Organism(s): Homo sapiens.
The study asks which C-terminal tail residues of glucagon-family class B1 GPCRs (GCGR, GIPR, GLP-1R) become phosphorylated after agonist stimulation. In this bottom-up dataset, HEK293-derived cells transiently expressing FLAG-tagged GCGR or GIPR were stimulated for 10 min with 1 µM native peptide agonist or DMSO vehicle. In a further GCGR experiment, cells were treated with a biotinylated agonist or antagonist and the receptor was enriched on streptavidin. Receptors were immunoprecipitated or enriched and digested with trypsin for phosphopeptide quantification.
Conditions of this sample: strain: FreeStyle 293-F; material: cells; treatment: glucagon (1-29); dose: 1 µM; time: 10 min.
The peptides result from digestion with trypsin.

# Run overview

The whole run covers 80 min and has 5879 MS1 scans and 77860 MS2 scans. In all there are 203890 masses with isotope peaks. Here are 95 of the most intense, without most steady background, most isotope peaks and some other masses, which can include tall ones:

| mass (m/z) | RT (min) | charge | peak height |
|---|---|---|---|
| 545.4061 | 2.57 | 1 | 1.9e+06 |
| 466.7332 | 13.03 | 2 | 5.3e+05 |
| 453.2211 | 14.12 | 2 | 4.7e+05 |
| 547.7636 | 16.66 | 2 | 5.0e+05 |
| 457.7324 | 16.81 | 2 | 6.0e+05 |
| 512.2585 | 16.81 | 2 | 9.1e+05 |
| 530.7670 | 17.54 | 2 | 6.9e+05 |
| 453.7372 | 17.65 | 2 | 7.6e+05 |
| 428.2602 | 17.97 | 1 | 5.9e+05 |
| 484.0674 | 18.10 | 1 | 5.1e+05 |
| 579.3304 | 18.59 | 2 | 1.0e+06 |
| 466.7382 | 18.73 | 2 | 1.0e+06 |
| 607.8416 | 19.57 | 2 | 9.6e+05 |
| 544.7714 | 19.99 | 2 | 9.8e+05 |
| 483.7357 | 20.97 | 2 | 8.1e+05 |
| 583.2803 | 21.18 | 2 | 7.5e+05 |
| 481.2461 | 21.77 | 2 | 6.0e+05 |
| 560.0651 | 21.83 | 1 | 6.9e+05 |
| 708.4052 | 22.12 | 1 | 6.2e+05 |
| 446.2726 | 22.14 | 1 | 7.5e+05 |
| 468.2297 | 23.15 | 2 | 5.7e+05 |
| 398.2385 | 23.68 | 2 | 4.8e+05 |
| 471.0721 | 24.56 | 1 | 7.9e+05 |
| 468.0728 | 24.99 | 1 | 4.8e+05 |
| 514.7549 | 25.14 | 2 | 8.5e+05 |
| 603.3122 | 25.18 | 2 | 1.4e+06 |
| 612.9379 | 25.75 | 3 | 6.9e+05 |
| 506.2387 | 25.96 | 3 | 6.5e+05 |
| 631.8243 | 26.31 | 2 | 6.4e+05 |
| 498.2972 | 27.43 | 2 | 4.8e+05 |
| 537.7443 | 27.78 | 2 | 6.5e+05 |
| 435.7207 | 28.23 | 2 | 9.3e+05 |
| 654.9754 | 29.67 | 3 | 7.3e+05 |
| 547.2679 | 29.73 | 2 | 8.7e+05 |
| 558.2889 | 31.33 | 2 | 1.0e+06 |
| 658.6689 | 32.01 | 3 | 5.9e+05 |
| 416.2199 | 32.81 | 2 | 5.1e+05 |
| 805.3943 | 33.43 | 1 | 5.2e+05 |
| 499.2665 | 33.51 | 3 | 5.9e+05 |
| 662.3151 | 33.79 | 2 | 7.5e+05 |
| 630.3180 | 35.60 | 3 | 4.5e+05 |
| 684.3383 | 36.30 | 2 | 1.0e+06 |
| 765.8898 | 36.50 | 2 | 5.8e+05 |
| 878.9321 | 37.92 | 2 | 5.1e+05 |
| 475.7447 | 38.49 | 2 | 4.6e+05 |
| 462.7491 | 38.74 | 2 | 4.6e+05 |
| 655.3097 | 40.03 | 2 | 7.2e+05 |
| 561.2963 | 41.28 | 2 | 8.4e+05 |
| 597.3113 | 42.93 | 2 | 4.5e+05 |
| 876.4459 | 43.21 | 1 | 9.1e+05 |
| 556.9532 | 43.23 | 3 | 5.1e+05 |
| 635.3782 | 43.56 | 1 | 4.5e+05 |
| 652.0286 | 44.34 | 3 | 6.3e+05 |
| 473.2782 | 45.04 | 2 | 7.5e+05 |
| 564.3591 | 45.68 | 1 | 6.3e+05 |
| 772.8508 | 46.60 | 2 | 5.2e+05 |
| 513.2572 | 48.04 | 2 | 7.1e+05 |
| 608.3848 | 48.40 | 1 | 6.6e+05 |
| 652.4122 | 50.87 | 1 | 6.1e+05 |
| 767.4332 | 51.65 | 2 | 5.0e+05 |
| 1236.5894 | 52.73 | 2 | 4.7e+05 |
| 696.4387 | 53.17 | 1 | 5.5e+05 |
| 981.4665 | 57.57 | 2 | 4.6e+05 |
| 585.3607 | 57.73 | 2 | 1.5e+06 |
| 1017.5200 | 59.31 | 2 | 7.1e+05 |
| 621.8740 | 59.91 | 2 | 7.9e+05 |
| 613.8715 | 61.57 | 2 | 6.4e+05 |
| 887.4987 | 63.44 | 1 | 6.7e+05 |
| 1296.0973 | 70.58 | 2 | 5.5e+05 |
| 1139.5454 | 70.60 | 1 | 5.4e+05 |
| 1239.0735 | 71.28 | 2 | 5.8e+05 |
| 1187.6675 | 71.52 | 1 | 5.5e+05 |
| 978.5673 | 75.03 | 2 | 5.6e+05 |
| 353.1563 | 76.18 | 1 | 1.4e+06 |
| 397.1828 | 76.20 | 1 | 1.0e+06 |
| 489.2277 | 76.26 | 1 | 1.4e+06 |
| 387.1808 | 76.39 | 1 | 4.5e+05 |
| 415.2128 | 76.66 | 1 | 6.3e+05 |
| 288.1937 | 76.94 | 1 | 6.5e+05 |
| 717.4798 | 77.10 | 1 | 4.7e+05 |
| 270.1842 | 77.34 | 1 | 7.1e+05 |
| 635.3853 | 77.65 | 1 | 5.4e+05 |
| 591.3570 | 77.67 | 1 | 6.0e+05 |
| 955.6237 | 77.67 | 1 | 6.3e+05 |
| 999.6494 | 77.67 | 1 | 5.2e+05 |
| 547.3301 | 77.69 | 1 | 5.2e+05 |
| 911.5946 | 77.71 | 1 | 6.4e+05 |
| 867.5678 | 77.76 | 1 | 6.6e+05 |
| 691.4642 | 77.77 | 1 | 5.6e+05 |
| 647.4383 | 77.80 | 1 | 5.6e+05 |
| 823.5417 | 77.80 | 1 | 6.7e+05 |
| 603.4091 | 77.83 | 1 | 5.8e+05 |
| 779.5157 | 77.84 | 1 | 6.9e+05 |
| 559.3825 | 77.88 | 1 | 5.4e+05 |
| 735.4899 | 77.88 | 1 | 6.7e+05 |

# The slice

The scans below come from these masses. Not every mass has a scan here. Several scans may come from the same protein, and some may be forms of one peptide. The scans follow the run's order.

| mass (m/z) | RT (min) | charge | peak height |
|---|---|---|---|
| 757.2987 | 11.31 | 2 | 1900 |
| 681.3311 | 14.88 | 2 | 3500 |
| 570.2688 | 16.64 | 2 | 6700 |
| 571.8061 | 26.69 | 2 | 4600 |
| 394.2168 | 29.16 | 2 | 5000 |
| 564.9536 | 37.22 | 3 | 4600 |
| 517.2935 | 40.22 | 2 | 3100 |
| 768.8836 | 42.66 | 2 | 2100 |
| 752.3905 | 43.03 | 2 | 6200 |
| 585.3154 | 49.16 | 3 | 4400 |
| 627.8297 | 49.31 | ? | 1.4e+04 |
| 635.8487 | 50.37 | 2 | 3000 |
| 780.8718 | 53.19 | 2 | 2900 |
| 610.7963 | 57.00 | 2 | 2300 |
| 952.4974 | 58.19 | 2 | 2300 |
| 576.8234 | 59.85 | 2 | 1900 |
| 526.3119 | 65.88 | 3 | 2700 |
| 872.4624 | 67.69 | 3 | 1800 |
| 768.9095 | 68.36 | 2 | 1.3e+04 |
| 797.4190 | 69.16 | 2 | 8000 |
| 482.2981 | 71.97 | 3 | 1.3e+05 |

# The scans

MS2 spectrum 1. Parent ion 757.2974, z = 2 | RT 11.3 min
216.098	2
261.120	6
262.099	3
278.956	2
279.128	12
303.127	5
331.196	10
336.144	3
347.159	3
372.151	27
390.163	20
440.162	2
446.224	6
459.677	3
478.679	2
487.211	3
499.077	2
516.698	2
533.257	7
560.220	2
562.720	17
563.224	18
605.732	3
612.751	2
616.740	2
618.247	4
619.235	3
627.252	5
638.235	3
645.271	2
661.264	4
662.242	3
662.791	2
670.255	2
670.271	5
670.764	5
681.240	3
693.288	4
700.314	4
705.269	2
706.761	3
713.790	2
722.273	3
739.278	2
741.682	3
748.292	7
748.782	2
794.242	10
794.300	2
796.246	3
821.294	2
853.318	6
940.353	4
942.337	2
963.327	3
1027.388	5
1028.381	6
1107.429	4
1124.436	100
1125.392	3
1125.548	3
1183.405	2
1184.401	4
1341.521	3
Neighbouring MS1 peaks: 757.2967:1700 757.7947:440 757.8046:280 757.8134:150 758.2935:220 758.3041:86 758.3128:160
Peaks accounted for: y(3)+ = 331.196 | y(4)+ = 446.224 | y(5)+ = 533.257 | y(6)+ = 693.288 | y(7)+ = 853.318 | y(8)+ = 940.353 | y(9)+ = 1027.388 | y(10)+ = 1124.436 | y(10)++ = 562.720 | y(12)++ = 670.271 | y(13)++ = 713.790 | b(3)+ = 262.099 | b(4)+ = 390.163 | b(5)+ = 487.211 | b(8)+ = 821.294 | b(11)+ = 1183.405 | y(10)-NH3+ = 1107.429 | y(11)-NH3++ = 618.247 | y(12)-H2O++ = 661.264 | y(13)-NH3++ = 705.269 | b(4)-H2O+ = 372.151 | b(9)-H2O+ = 963.327 | parent-H2O++ = 748.292 | parent-NH3++ = 748.782 | int(SQ) = 216.098 | y(10)++ 13C = 563.224
Leading candidate: SSSQPSSC(+57.02)C(+57.02)SDPSK (confident, 99%)

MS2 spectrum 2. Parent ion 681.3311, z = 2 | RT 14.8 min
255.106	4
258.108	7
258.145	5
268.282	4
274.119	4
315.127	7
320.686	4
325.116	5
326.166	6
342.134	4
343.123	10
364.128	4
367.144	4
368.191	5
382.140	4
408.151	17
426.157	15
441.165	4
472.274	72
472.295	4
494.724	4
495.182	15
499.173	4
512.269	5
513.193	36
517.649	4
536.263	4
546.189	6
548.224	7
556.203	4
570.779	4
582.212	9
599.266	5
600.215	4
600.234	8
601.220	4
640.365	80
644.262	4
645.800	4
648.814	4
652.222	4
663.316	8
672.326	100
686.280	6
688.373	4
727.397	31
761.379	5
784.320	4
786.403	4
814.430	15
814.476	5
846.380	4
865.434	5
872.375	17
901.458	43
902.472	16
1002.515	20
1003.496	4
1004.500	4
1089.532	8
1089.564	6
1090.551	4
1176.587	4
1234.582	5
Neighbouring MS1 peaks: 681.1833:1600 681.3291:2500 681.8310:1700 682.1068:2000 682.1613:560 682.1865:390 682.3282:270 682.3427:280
Peaks accounted for: y(4)+ = 472.274 | y(6)+ = 640.365 | y(7)+ = 727.397 | y(8)+ = 814.430 | y(9)+ = 901.458 | y(10)+ = 1002.515 | y(11)+ = 1089.532 | y(12)+ = 1176.587 | b(6)+ = 548.224 | y(2)-H2O+ = 258.145 | y(11)-H2O++ = 536.263 | b(3)-H2O+ = 255.106 | b(4)-NH3+ = 343.123 | b(10)-H2O+ = 872.375 | parent-H2O++ = 672.326
Leading candidate: QGSSTSSSPAPVEK (confident, 99%)

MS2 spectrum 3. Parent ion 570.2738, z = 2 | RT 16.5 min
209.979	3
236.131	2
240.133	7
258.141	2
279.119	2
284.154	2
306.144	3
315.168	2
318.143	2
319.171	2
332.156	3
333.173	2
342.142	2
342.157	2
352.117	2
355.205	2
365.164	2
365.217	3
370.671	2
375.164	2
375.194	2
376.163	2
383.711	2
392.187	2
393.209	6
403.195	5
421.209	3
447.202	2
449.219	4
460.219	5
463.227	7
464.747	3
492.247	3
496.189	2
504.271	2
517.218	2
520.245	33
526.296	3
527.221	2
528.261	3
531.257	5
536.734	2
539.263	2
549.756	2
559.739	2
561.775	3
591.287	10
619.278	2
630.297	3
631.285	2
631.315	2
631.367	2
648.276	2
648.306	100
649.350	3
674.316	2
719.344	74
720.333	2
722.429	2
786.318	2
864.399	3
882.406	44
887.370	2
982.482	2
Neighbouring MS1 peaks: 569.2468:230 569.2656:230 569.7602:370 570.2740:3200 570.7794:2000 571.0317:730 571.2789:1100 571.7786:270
Peaks accounted for: y(3)+ = 319.171 | y(5)+ = 463.227 | y(6)+ = 520.245 | y(7)+ = 591.287 | y(8)+ = 648.306 | y(9)+ = 719.344 | y(10)+ = 882.406 | b(3)+ = 258.141 | b(4)+ = 421.209 | b(5)+ = 492.247 | y(8)-H2O+ = 630.297 | y(8)-NH3+ = 631.285 | y(10)-H2O+ = 864.399 | b(3)-H2O+ = 240.133 | b(4)-H2O+ = 403.195 | b(6)-H2O+ = 531.257
Leading candidate: ASVYAGAGGSGSR (confident, 99%)

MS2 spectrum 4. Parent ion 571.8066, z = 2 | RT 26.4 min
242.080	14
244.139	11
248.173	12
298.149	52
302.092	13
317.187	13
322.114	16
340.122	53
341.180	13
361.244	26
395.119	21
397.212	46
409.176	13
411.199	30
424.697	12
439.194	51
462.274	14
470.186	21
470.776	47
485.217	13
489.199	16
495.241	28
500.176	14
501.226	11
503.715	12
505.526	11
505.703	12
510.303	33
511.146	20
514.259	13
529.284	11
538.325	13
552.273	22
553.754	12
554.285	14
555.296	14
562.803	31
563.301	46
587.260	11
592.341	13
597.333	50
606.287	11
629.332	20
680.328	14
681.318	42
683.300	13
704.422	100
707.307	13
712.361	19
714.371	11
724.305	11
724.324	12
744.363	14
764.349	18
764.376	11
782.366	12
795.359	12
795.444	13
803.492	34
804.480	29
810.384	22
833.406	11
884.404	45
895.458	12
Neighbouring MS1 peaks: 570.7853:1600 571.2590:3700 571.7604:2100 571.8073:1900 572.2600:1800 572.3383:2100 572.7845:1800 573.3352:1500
Peaks accounted for: y(3)+ = 361.244 | y(6)+ = 704.422 | y(7)+ = 803.492 | y(8)++ = 470.776 | b(3)+ = 340.122 | b(4)+ = 439.194 | b(5)+ = 552.273 | b(6)+ = 681.318 | b(7)+ = 782.366 | b(8)+ = 895.458 | b(3)-H2O+ = 322.114 | b(7)-H2O+ = 764.349 | a(4)+ = 411.199 | parent-H2O++ = 562.803 | parent-NH3++ = 563.301
Leading candidate: SDHVIETLTK (confident, 99%)

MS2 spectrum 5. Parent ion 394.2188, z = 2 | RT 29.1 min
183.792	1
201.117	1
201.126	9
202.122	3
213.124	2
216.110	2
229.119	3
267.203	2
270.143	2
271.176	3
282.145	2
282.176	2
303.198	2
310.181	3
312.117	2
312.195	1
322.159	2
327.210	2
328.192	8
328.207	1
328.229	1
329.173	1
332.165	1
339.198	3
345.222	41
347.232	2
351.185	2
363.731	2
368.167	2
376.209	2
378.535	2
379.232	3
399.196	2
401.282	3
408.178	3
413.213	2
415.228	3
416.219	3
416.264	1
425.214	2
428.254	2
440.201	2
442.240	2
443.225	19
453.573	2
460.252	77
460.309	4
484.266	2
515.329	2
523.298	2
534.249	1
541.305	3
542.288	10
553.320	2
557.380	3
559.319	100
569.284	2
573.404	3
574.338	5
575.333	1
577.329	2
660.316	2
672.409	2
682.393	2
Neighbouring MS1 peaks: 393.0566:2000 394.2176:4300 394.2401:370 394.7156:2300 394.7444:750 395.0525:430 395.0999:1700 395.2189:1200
Peaks accounted for: y(5)+ = 559.319 | b(2)+ = 229.119 | b(4)+ = 442.240 | b(5)+ = 541.305 | y(3)-H2O+ = 328.192 | y(5)-NH3+ = 542.288 | b(4)-NH3+ = 425.214 | b(5)-H2O+ = 523.298 | a(2)+ = 201.126
Leading candidate: LDGRVID (possible, 60%)

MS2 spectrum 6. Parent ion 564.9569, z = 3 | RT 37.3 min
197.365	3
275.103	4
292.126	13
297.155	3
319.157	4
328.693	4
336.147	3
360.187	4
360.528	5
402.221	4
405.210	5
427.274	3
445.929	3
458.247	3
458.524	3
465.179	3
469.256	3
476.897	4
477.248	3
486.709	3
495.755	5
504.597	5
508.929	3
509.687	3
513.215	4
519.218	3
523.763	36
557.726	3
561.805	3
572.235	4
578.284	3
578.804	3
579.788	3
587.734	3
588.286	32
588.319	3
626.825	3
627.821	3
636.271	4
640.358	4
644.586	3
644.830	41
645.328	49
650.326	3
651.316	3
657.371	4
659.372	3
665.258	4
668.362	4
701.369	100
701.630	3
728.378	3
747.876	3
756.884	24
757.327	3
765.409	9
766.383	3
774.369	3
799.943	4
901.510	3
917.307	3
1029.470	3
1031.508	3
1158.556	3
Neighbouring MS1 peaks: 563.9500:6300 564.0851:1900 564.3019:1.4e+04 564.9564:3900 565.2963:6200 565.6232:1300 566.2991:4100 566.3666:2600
Peaks accounted for: y(6)++ = 402.221 | y(9)++ = 523.763 | y(10)++ = 588.286 | y(11)++ = 644.830 | y(12)++ = 701.369 | y(13)++ = 765.409 | b(2)+ = 292.126 | b(3)+ = 405.210 | y(3)-NH3+ = 427.274 | y(5)-NH3+ = 657.371 | y(5)-H2O++ = 328.693 | y(10)-NH3+ = 1158.556 | y(13)-NH3++ = 756.884 | b(2)-NH3+ = 275.103 | y(11)++ 13C = 645.328
Leading candidate: YQLLEGGEEETLRR (probable, 90%)

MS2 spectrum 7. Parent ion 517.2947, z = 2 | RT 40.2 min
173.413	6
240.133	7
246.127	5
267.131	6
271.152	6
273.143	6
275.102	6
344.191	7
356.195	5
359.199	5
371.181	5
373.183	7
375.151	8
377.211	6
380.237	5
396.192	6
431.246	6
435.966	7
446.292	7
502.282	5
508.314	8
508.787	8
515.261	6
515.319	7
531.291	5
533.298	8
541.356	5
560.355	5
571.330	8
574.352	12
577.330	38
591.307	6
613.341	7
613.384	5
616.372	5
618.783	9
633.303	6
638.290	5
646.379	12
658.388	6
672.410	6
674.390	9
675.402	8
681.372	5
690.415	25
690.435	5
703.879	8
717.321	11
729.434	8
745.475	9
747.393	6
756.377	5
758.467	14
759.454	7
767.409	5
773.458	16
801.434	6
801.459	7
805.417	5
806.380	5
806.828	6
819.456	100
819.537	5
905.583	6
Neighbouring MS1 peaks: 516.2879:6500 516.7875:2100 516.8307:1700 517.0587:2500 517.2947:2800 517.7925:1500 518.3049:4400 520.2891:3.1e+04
Peaks accounted for: y(3)+ = 377.211 | y(5)+ = 577.330 | y(6)+ = 690.415 | y(7)+ = 819.456 | y(3)-H2O+ = 359.199 | y(6)-H2O+ = 672.410 | y(7)-H2O+ = 801.459 | parent-NH3++ = 508.787
Leading candidate: TIELSITTR (confident, 98%)

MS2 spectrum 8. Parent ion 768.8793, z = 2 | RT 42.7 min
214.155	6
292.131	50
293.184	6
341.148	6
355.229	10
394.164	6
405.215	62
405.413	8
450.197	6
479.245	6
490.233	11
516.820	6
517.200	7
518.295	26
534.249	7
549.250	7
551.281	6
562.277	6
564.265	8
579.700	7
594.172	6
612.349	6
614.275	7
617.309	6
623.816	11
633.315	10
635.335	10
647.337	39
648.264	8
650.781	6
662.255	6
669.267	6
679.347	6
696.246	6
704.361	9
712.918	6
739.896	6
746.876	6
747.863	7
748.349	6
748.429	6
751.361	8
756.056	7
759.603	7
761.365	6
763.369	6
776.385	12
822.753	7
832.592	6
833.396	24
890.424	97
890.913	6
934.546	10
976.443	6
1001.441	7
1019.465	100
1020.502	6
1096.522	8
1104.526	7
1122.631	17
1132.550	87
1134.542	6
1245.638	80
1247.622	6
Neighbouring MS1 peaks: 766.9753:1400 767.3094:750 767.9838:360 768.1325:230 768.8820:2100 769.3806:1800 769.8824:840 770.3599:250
Peaks accounted for: y(6)+ = 776.385 | y(7)+ = 833.396 | y(10)+ = 1132.550 | y(11)+ = 1245.638 | b(2)+ = 292.131 | b(3)+ = 405.215 | b(4)+ = 518.295 | b(5)+ = 647.337 | b(6)+ = 704.361 | b(8)+ = 890.424 | b(9)+ = 1019.465 | b(9)-H2O+ = 1001.441
Leading candidate: YQLLEGGEEETLR (confident, 99%)

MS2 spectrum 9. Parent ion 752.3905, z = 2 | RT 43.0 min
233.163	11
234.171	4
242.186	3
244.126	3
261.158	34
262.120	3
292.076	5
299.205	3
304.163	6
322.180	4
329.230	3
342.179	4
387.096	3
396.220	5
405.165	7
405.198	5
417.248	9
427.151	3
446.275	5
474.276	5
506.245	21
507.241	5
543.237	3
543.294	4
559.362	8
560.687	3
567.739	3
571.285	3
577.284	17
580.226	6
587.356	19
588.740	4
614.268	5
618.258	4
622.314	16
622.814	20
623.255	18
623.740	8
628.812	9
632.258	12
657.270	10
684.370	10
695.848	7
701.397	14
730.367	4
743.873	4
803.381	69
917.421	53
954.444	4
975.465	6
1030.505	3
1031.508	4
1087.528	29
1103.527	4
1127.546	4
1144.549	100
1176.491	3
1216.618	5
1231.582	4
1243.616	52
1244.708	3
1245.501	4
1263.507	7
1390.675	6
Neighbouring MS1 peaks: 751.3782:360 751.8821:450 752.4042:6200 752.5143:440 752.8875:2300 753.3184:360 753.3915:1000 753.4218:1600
Peaks accounted for: y(3)+ = 405.198 | y(4)+ = 506.245 | y(5)+ = 577.284 | y(7)+ = 803.381 | y(8)+ = 917.421 | y(9)+ = 1030.505 | y(10)+ = 1087.528 | y(11)+ = 1144.549 | y(12)+ = 1243.616 | y(12)++ = 622.314 | y(13)+ = 1390.675 | y(13)++ = 695.848 | b(2)+ = 261.158 | b(4)+ = 417.248 | b(5)+ = 474.276 | b(6)+ = 587.356 | b(7)+ = 701.397 | y(9)-NH3++ = 507.241 | b(7)-NH3+ = 684.370 | a(2)+ = 233.163 | a(5)+ = 446.275 | a(6)+ = 559.362 | parent-NH3++ = 743.873 | int(FVG) = 304.163 | int(GGLN) = 342.179 | int(PEATEE) = 657.270 | y(12)++ 13C = 622.814 | y(9)+ 13C = 1031.508
Leading candidate: IFVGGLNPEATEEK (confident, 99%)

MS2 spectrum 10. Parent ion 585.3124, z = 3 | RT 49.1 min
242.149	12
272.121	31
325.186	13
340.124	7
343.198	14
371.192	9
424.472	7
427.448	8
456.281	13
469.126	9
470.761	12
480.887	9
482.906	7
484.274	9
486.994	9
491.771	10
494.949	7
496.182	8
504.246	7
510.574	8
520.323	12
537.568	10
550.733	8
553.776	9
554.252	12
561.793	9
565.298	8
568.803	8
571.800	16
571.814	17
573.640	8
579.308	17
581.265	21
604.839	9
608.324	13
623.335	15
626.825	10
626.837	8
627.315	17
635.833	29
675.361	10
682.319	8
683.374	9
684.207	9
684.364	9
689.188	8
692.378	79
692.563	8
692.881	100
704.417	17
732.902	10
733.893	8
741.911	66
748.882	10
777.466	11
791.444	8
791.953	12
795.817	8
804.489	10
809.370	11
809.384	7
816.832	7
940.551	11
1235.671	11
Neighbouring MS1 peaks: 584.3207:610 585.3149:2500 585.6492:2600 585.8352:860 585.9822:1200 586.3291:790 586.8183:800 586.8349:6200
Peaks accounted for: y(6)+ = 704.417 | y(8)+ = 940.551 | y(10)++ = 571.800 | y(11)++ = 635.833 | y(12)++ = 692.378 | y(13)++ = 741.911 | y(14)++ = 791.444 | b(3)+ = 272.121 | b(4)+ = 371.192 | b(5)+ = 484.274 | y(11)-H2O++ = 626.825 | y(11)-NH3++ = 627.315 | y(12)-H2O++ = 683.374 | y(13)-H2O++ = 732.902 | a(4)+ = 343.198 | a(5)+ = 456.281 | parent-H2O+++ = 579.308 | int(SDH) = 340.124 | y(12)++ 13C = 692.881 | y(14)++ 13C = 791.953
Leading candidate: GDVVLQSDHVIETLTK (probable, 90%)

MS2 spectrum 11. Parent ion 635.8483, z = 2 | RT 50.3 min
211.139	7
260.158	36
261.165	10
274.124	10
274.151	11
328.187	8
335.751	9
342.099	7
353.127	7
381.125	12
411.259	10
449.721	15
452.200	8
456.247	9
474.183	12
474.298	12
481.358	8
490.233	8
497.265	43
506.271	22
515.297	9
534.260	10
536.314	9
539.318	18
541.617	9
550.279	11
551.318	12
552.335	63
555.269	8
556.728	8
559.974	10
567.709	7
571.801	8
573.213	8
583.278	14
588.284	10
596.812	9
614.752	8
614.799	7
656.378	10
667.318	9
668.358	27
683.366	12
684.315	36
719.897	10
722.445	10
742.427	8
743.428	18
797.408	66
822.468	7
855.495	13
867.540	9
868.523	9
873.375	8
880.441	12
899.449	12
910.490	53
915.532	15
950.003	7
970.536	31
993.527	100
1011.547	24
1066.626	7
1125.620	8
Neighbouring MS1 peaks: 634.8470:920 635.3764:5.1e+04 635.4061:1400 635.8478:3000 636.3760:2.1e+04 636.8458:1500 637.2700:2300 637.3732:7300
Peaks accounted for: y(2)+ = 260.158 | y(4)+ = 474.298 | b(4)+ = 411.259 | b(5)+ = 539.318 | b(6)+ = 668.358 | b(7)+ = 797.408 | b(8)+ = 910.490 | b(9)+ = 1011.547 | b(9)-H2O+ = 993.527 | int(SQEE) = 474.183 | int(PLSQEE) = 684.315
Leading candidate: IPLSQEEITLQ (confident, 99%)

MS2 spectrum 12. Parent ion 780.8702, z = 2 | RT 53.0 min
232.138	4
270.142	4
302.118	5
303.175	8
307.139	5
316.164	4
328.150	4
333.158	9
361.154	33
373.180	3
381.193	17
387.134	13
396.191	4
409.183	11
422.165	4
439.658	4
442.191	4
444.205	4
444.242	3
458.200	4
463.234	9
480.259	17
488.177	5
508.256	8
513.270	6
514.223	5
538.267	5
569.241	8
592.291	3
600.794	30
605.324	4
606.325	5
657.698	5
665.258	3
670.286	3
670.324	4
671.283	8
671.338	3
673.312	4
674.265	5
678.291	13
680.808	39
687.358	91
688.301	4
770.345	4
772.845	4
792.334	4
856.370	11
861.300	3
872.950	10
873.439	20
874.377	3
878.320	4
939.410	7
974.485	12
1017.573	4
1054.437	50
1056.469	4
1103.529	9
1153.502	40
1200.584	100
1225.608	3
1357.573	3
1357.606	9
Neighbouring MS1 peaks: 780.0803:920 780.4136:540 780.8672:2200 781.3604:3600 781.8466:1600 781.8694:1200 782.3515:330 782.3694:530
Peaks accounted for: y(2)+ = 232.138 | y(3)+ = 303.175 | y(6)+ = 687.358 | y(7)+ = 873.439 | y(8)+ = 974.485 | y(9)+ = 1103.529 | y(10)+ = 1200.584 | y(10)++ = 600.794 | y(11)++ = 680.808 | b(3)+ = 361.154 | b(6)+ = 688.301 | b(7)+ = 874.377 | y(6)-NH3+ = 670.324 | b(5)-H2O+ = 569.241 | b(6)-H2O+ = 670.286 | b(7)-H2O+ = 856.370 | a(3)+ = 333.158 | int(PET) = 328.150 | int(C(+57.02)PE) = 387.134 | int(C(+57.02)PET) = 488.177
Leading candidate: SLC(+57.02)PETWPTWAGR (confident, 99%)

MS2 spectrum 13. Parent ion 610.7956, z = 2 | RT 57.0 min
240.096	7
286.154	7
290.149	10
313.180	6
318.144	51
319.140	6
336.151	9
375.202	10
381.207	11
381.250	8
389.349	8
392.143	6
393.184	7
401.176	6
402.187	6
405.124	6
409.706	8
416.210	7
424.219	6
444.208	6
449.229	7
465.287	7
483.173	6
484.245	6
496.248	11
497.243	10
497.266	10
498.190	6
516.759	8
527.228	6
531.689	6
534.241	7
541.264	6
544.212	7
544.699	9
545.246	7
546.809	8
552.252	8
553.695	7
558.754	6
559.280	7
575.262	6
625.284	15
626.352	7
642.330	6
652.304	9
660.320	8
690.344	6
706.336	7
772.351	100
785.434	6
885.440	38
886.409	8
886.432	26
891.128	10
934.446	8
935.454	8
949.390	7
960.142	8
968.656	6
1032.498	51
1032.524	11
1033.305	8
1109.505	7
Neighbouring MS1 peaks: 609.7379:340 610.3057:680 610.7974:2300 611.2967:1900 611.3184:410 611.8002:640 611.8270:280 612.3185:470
Peaks accounted for: y(3)+ = 381.207 | y(4)+ = 496.248 | y(5)+ = 625.284 | y(6)+ = 772.351 | y(7)+ = 885.440 | y(8)+ = 1032.498 | y(8)++ = 516.759 | b(3)+ = 336.151 | b(3)-H2O+ = 318.144 | int(FED) = 392.143
Leading candidate: STFLFEDFSK (confident, 99%)

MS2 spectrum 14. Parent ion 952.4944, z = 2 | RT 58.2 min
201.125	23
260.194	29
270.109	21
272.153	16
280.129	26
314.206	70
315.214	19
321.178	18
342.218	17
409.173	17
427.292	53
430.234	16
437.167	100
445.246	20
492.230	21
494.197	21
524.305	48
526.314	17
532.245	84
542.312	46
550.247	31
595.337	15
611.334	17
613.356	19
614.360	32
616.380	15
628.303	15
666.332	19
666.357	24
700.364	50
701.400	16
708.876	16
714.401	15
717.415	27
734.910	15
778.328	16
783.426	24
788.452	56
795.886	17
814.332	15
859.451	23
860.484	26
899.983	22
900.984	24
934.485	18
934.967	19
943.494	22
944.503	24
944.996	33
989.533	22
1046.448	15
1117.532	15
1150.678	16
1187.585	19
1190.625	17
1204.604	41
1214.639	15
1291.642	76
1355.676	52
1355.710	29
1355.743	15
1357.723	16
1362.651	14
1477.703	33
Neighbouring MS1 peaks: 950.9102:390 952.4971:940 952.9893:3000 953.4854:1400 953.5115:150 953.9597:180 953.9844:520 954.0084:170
Peaks accounted for: y(2)+ = 260.194 | y(6)+ = 717.415 | y(7)+ = 788.452 | y(11)+ = 1204.604 | y(12)+ = 1291.642 | y(13)+ = 1362.651 | y(14)+ = 1477.703 | y(15)++ = 795.886 | b(2)+ = 201.125 | b(3)+ = 314.206 | b(4)+ = 427.292 | b(5)+ = 542.312 | b(6)+ = 613.356 | b(12)+ = 1187.585 | y(17)-H2O++ = 899.983 | b(5)-H2O+ = 524.305 | b(6)-H2O+ = 595.337 | b(8)-H2O+ = 783.426 | parent-H2O++ = 943.494
Leading candidate: SLLLDASTDEAATENILK (confident, 99%)

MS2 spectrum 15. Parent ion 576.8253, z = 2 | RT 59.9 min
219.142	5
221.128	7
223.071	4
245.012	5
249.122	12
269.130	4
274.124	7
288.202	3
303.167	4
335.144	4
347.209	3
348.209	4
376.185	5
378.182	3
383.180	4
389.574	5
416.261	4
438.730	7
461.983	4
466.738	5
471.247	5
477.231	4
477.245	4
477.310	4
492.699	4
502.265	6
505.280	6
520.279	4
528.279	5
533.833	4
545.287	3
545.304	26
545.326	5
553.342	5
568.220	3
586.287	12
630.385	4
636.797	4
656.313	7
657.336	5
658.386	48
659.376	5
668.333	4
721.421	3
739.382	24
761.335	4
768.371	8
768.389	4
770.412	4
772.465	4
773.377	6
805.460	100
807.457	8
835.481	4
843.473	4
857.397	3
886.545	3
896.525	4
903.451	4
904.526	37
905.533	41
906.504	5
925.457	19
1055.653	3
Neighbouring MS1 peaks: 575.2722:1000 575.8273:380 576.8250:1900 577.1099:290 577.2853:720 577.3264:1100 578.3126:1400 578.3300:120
Peaks accounted for: y(2)+ = 288.202 | y(3)+ = 416.261 | y(4)+ = 545.304 | y(5)+ = 658.386 | y(6)+ = 805.460 | y(7)+ = 904.526 | b(2)+ = 249.122 | y(4)-NH3+ = 528.279 | b(4)-H2O+ = 477.245 | a(2)+ = 221.128 | y(7)+ 13C = 905.533
Leading candidate: TFVFLEQLR (confident, 99%)

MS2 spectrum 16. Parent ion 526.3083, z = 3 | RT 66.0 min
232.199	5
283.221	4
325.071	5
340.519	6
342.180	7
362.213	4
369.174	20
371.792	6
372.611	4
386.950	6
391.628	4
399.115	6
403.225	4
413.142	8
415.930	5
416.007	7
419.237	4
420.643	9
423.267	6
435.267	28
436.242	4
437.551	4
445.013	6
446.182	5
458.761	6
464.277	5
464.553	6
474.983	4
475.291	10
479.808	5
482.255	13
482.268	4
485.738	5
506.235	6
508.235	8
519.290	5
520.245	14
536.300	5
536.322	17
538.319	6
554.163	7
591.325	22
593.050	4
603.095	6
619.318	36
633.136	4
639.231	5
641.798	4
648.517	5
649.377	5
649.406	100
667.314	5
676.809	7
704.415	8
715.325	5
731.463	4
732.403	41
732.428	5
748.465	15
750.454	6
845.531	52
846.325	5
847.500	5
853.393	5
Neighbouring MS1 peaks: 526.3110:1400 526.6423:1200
Peaks accounted for: y(3)+ = 435.267 | y(4)+ = 536.322 | y(5)+ = 649.406 | y(6)+ = 748.465 | y(7)+ = 845.531 | y(7)++ = 423.267 | y(8)++ = 479.808 | y(13)++ = 732.428 | b(5)+ = 520.245 | b(6)+ = 619.318 | b(7)+ = 732.403 | y(4)-NH3+ = 519.290 | a(6)+ = 591.325 | a(7)+ = 704.415 | int(LTFL) = 475.291
Leading candidate: IHPDGVIPVLTFLR (confident, 99%)

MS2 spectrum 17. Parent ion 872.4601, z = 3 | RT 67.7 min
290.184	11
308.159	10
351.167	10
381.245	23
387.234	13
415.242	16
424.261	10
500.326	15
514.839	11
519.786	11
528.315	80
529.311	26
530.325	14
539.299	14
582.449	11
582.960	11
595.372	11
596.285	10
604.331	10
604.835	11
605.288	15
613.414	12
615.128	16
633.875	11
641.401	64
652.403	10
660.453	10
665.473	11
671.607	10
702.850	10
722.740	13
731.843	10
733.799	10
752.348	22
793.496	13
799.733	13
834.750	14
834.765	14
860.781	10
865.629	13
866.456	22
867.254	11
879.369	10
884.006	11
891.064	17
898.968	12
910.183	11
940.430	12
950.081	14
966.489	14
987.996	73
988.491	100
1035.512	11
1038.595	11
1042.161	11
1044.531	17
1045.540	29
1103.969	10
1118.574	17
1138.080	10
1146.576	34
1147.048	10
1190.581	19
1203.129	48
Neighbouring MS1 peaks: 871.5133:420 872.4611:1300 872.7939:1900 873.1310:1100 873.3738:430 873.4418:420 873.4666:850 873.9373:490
Peaks accounted for: y(6)+ = 605.288 | y(7)+ = 752.348 | y(9)+ = 966.489 | y(11)+ = 1190.581 | y(19)++ = 987.996 | y(20)++ = 1044.531 | y(22)++ = 1146.576 | y(23)++ = 1203.129 | y(24)+++ = 834.765 | b(4)+ = 381.245 | b(5)+ = 528.315 | b(6)+ = 641.401 | y(20)-H2O++ = 1035.512 | y(22)-NH3++ = 1138.080 | a(5)+ = 500.326 | parent-H2O+++ = 866.456 | y(19)++ 13C = 988.491
Leading candidate: IPIGFIPLGETSSLSHTLFAESGNK (probable, 90%)

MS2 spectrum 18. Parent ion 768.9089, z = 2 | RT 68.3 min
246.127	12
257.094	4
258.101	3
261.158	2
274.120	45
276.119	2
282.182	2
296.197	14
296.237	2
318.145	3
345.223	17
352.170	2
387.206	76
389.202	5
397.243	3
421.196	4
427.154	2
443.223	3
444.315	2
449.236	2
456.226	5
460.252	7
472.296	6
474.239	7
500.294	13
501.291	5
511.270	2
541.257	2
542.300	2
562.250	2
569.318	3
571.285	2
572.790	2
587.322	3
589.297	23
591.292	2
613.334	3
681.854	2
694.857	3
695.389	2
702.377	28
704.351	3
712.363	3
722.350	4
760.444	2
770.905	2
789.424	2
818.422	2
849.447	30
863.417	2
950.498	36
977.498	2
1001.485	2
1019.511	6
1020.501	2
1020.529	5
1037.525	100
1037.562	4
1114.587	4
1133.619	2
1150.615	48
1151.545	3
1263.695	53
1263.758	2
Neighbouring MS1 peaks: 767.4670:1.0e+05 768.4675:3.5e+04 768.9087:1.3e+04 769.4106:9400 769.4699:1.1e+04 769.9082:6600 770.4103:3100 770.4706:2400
Peaks accounted for: y(3)+ = 345.223 | y(4)+ = 460.252 | y(5)+ = 589.297 | y(6)+ = 702.377 | y(7)+ = 849.447 | y(8)+ = 950.498 | y(9)+ = 1037.525 | y(10)+ = 1150.615 | y(11)+ = 1263.695 | y(12)++ = 712.363 | b(2)+ = 274.120 | b(3)+ = 387.206 | b(4)+ = 500.294 | b(5)+ = 587.322 | y(4)-NH3+ = 443.223 | y(5)-H2O+ = 571.285 | y(9)-H2O+ = 1019.511 | y(9)-NH3+ = 1020.501 | b(5)-H2O+ = 569.318 | a(2)+ = 246.127 | a(4)+ = 472.296 | int(FL) = 261.158 | int(C(+57.02)LIS) = 474.239
Leading candidate: LC(+57.02)LISTFLEDGIR (confident, 99%)

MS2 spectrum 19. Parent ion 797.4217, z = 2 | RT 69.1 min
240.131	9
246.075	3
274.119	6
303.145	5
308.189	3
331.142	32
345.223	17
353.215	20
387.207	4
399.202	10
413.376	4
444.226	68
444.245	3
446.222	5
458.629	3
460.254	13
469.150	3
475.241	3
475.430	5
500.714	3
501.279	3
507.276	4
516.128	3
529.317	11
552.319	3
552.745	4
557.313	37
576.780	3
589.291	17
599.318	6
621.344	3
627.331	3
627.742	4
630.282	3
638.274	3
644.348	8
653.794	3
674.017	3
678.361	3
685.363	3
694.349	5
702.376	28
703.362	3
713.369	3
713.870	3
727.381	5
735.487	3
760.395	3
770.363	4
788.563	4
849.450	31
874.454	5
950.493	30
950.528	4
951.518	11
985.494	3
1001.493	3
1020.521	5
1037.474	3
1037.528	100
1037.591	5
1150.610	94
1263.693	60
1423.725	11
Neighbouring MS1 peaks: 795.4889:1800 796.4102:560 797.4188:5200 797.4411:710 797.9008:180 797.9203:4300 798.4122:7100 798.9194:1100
Compared with scan 18, this peptide measures about 57.03 Da heavier. Shared peaks include scan 18's y(4)+, y(5)+, y(6)+, y(7)+, y(8)+, y(9)+, y(10)+ and y(11)+. Shifted by that mass: that scan's b(2)+ to 331.142, b(3)+ to 444.226, b(4)+ to 557.313, b(5)+ to 644.348.
Peaks accounted for: y(3)+ = 345.223 | y(4)+ = 460.254 | y(5)+ = 589.291 | y(6)+ = 702.376 | y(7)+ = 849.450 | y(8)+ = 950.493 | y(9)+ = 1037.528 | y(10)+ = 1150.610 | y(11)+ = 1263.693 | y(12)+ = 1423.725 | b(2)+ = 331.142 | b(3)+ = 444.226 | b(4)+ = 557.313 | b(5)+ = 644.348 | y(6)-NH3+ = 685.363 | y(12)-H2O++ = 703.362 | b(6)-H2O+ = 727.381 | b(7)-H2O+ = 874.454 | a(2)+ = 303.145 | a(4)+ = 529.317 | int(C(+57.02)LI) = 387.207
Leading candidate: (+57.02)-LC(+57.02)LISTFLEDGIR (probable, 90%)

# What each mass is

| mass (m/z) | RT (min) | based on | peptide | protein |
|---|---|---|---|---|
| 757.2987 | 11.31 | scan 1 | SSSQPSSC(+57.02)C(+57.02)SDPSK | SQSTM1 |
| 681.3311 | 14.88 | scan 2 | QGSSTSSSPAPVEK | MON2 |
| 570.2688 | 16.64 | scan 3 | ASVYAGAGGSGSR | KRT18 (or a close relative) |
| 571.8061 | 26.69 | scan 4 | SDHVIETLTK | MYO1C |
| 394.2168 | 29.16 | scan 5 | LDGRVID (uncertain) | HNRNPAB (or a close relative), if the peptide is right |
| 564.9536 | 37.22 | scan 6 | YQLLEGGEEETLRR | MYO1C |
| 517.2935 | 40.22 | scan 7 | TIELSITTR | AGK |
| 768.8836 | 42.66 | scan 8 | YQLLEGGEEETLR | MYO1C |
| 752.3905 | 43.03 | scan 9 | IFVGGLNPEATEEK | HNRNPAB (or a close relative) |
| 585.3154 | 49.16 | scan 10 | GDVVLQSDHVIETLTK | MYO1C |
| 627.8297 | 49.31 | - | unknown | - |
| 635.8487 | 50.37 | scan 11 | IPLSQEEITLQ | MCCC1 |
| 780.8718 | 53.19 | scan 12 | SLC(+57.02)PETWPTWAGR | MYO1C |
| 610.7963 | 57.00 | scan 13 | STFLFEDFSK | TMEM97 |
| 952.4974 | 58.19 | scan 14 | SLLLDASTDEAATENILK | MON2 |
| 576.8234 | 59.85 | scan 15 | TFVFLEQLR | SLC25A10 |
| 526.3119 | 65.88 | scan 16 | IHPDGVIPVLTFLR | NDUFS3 |
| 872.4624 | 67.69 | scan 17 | IPIGFIPLGETSSLSHTLFAESGNK | AGK |
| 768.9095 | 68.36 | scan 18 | LC(+57.02)LISTFLEDGIR | SURF4 |
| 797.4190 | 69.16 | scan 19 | (+57.02)-LC(+57.02)LISTFLEDGIR | SURF4 |
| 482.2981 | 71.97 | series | probably a PEG-type polymer or detergent, one of a series with steps of C2H4O | - |

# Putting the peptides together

- Scans 2 and 14: 2 peptides of Protein MON2 homolog (MON2, Q7Z3U7). These scans cover residues 291-304 and 566-583 of its 1717 residues.
- Scans 4, 6, 8, 10 and 12: 5 peptides of Unconventional myosin-Ic (MYO1C, O00159). These scans cover residues 241-254, 677-689 and 990-1005 of its 1063 residues.
- Scans 7 and 17: 2 peptides of Acylglycerol kinase, mitochondrial (AGK, Q53H12). These scans cover residues 147-171 and 310-318 of its 422 residues.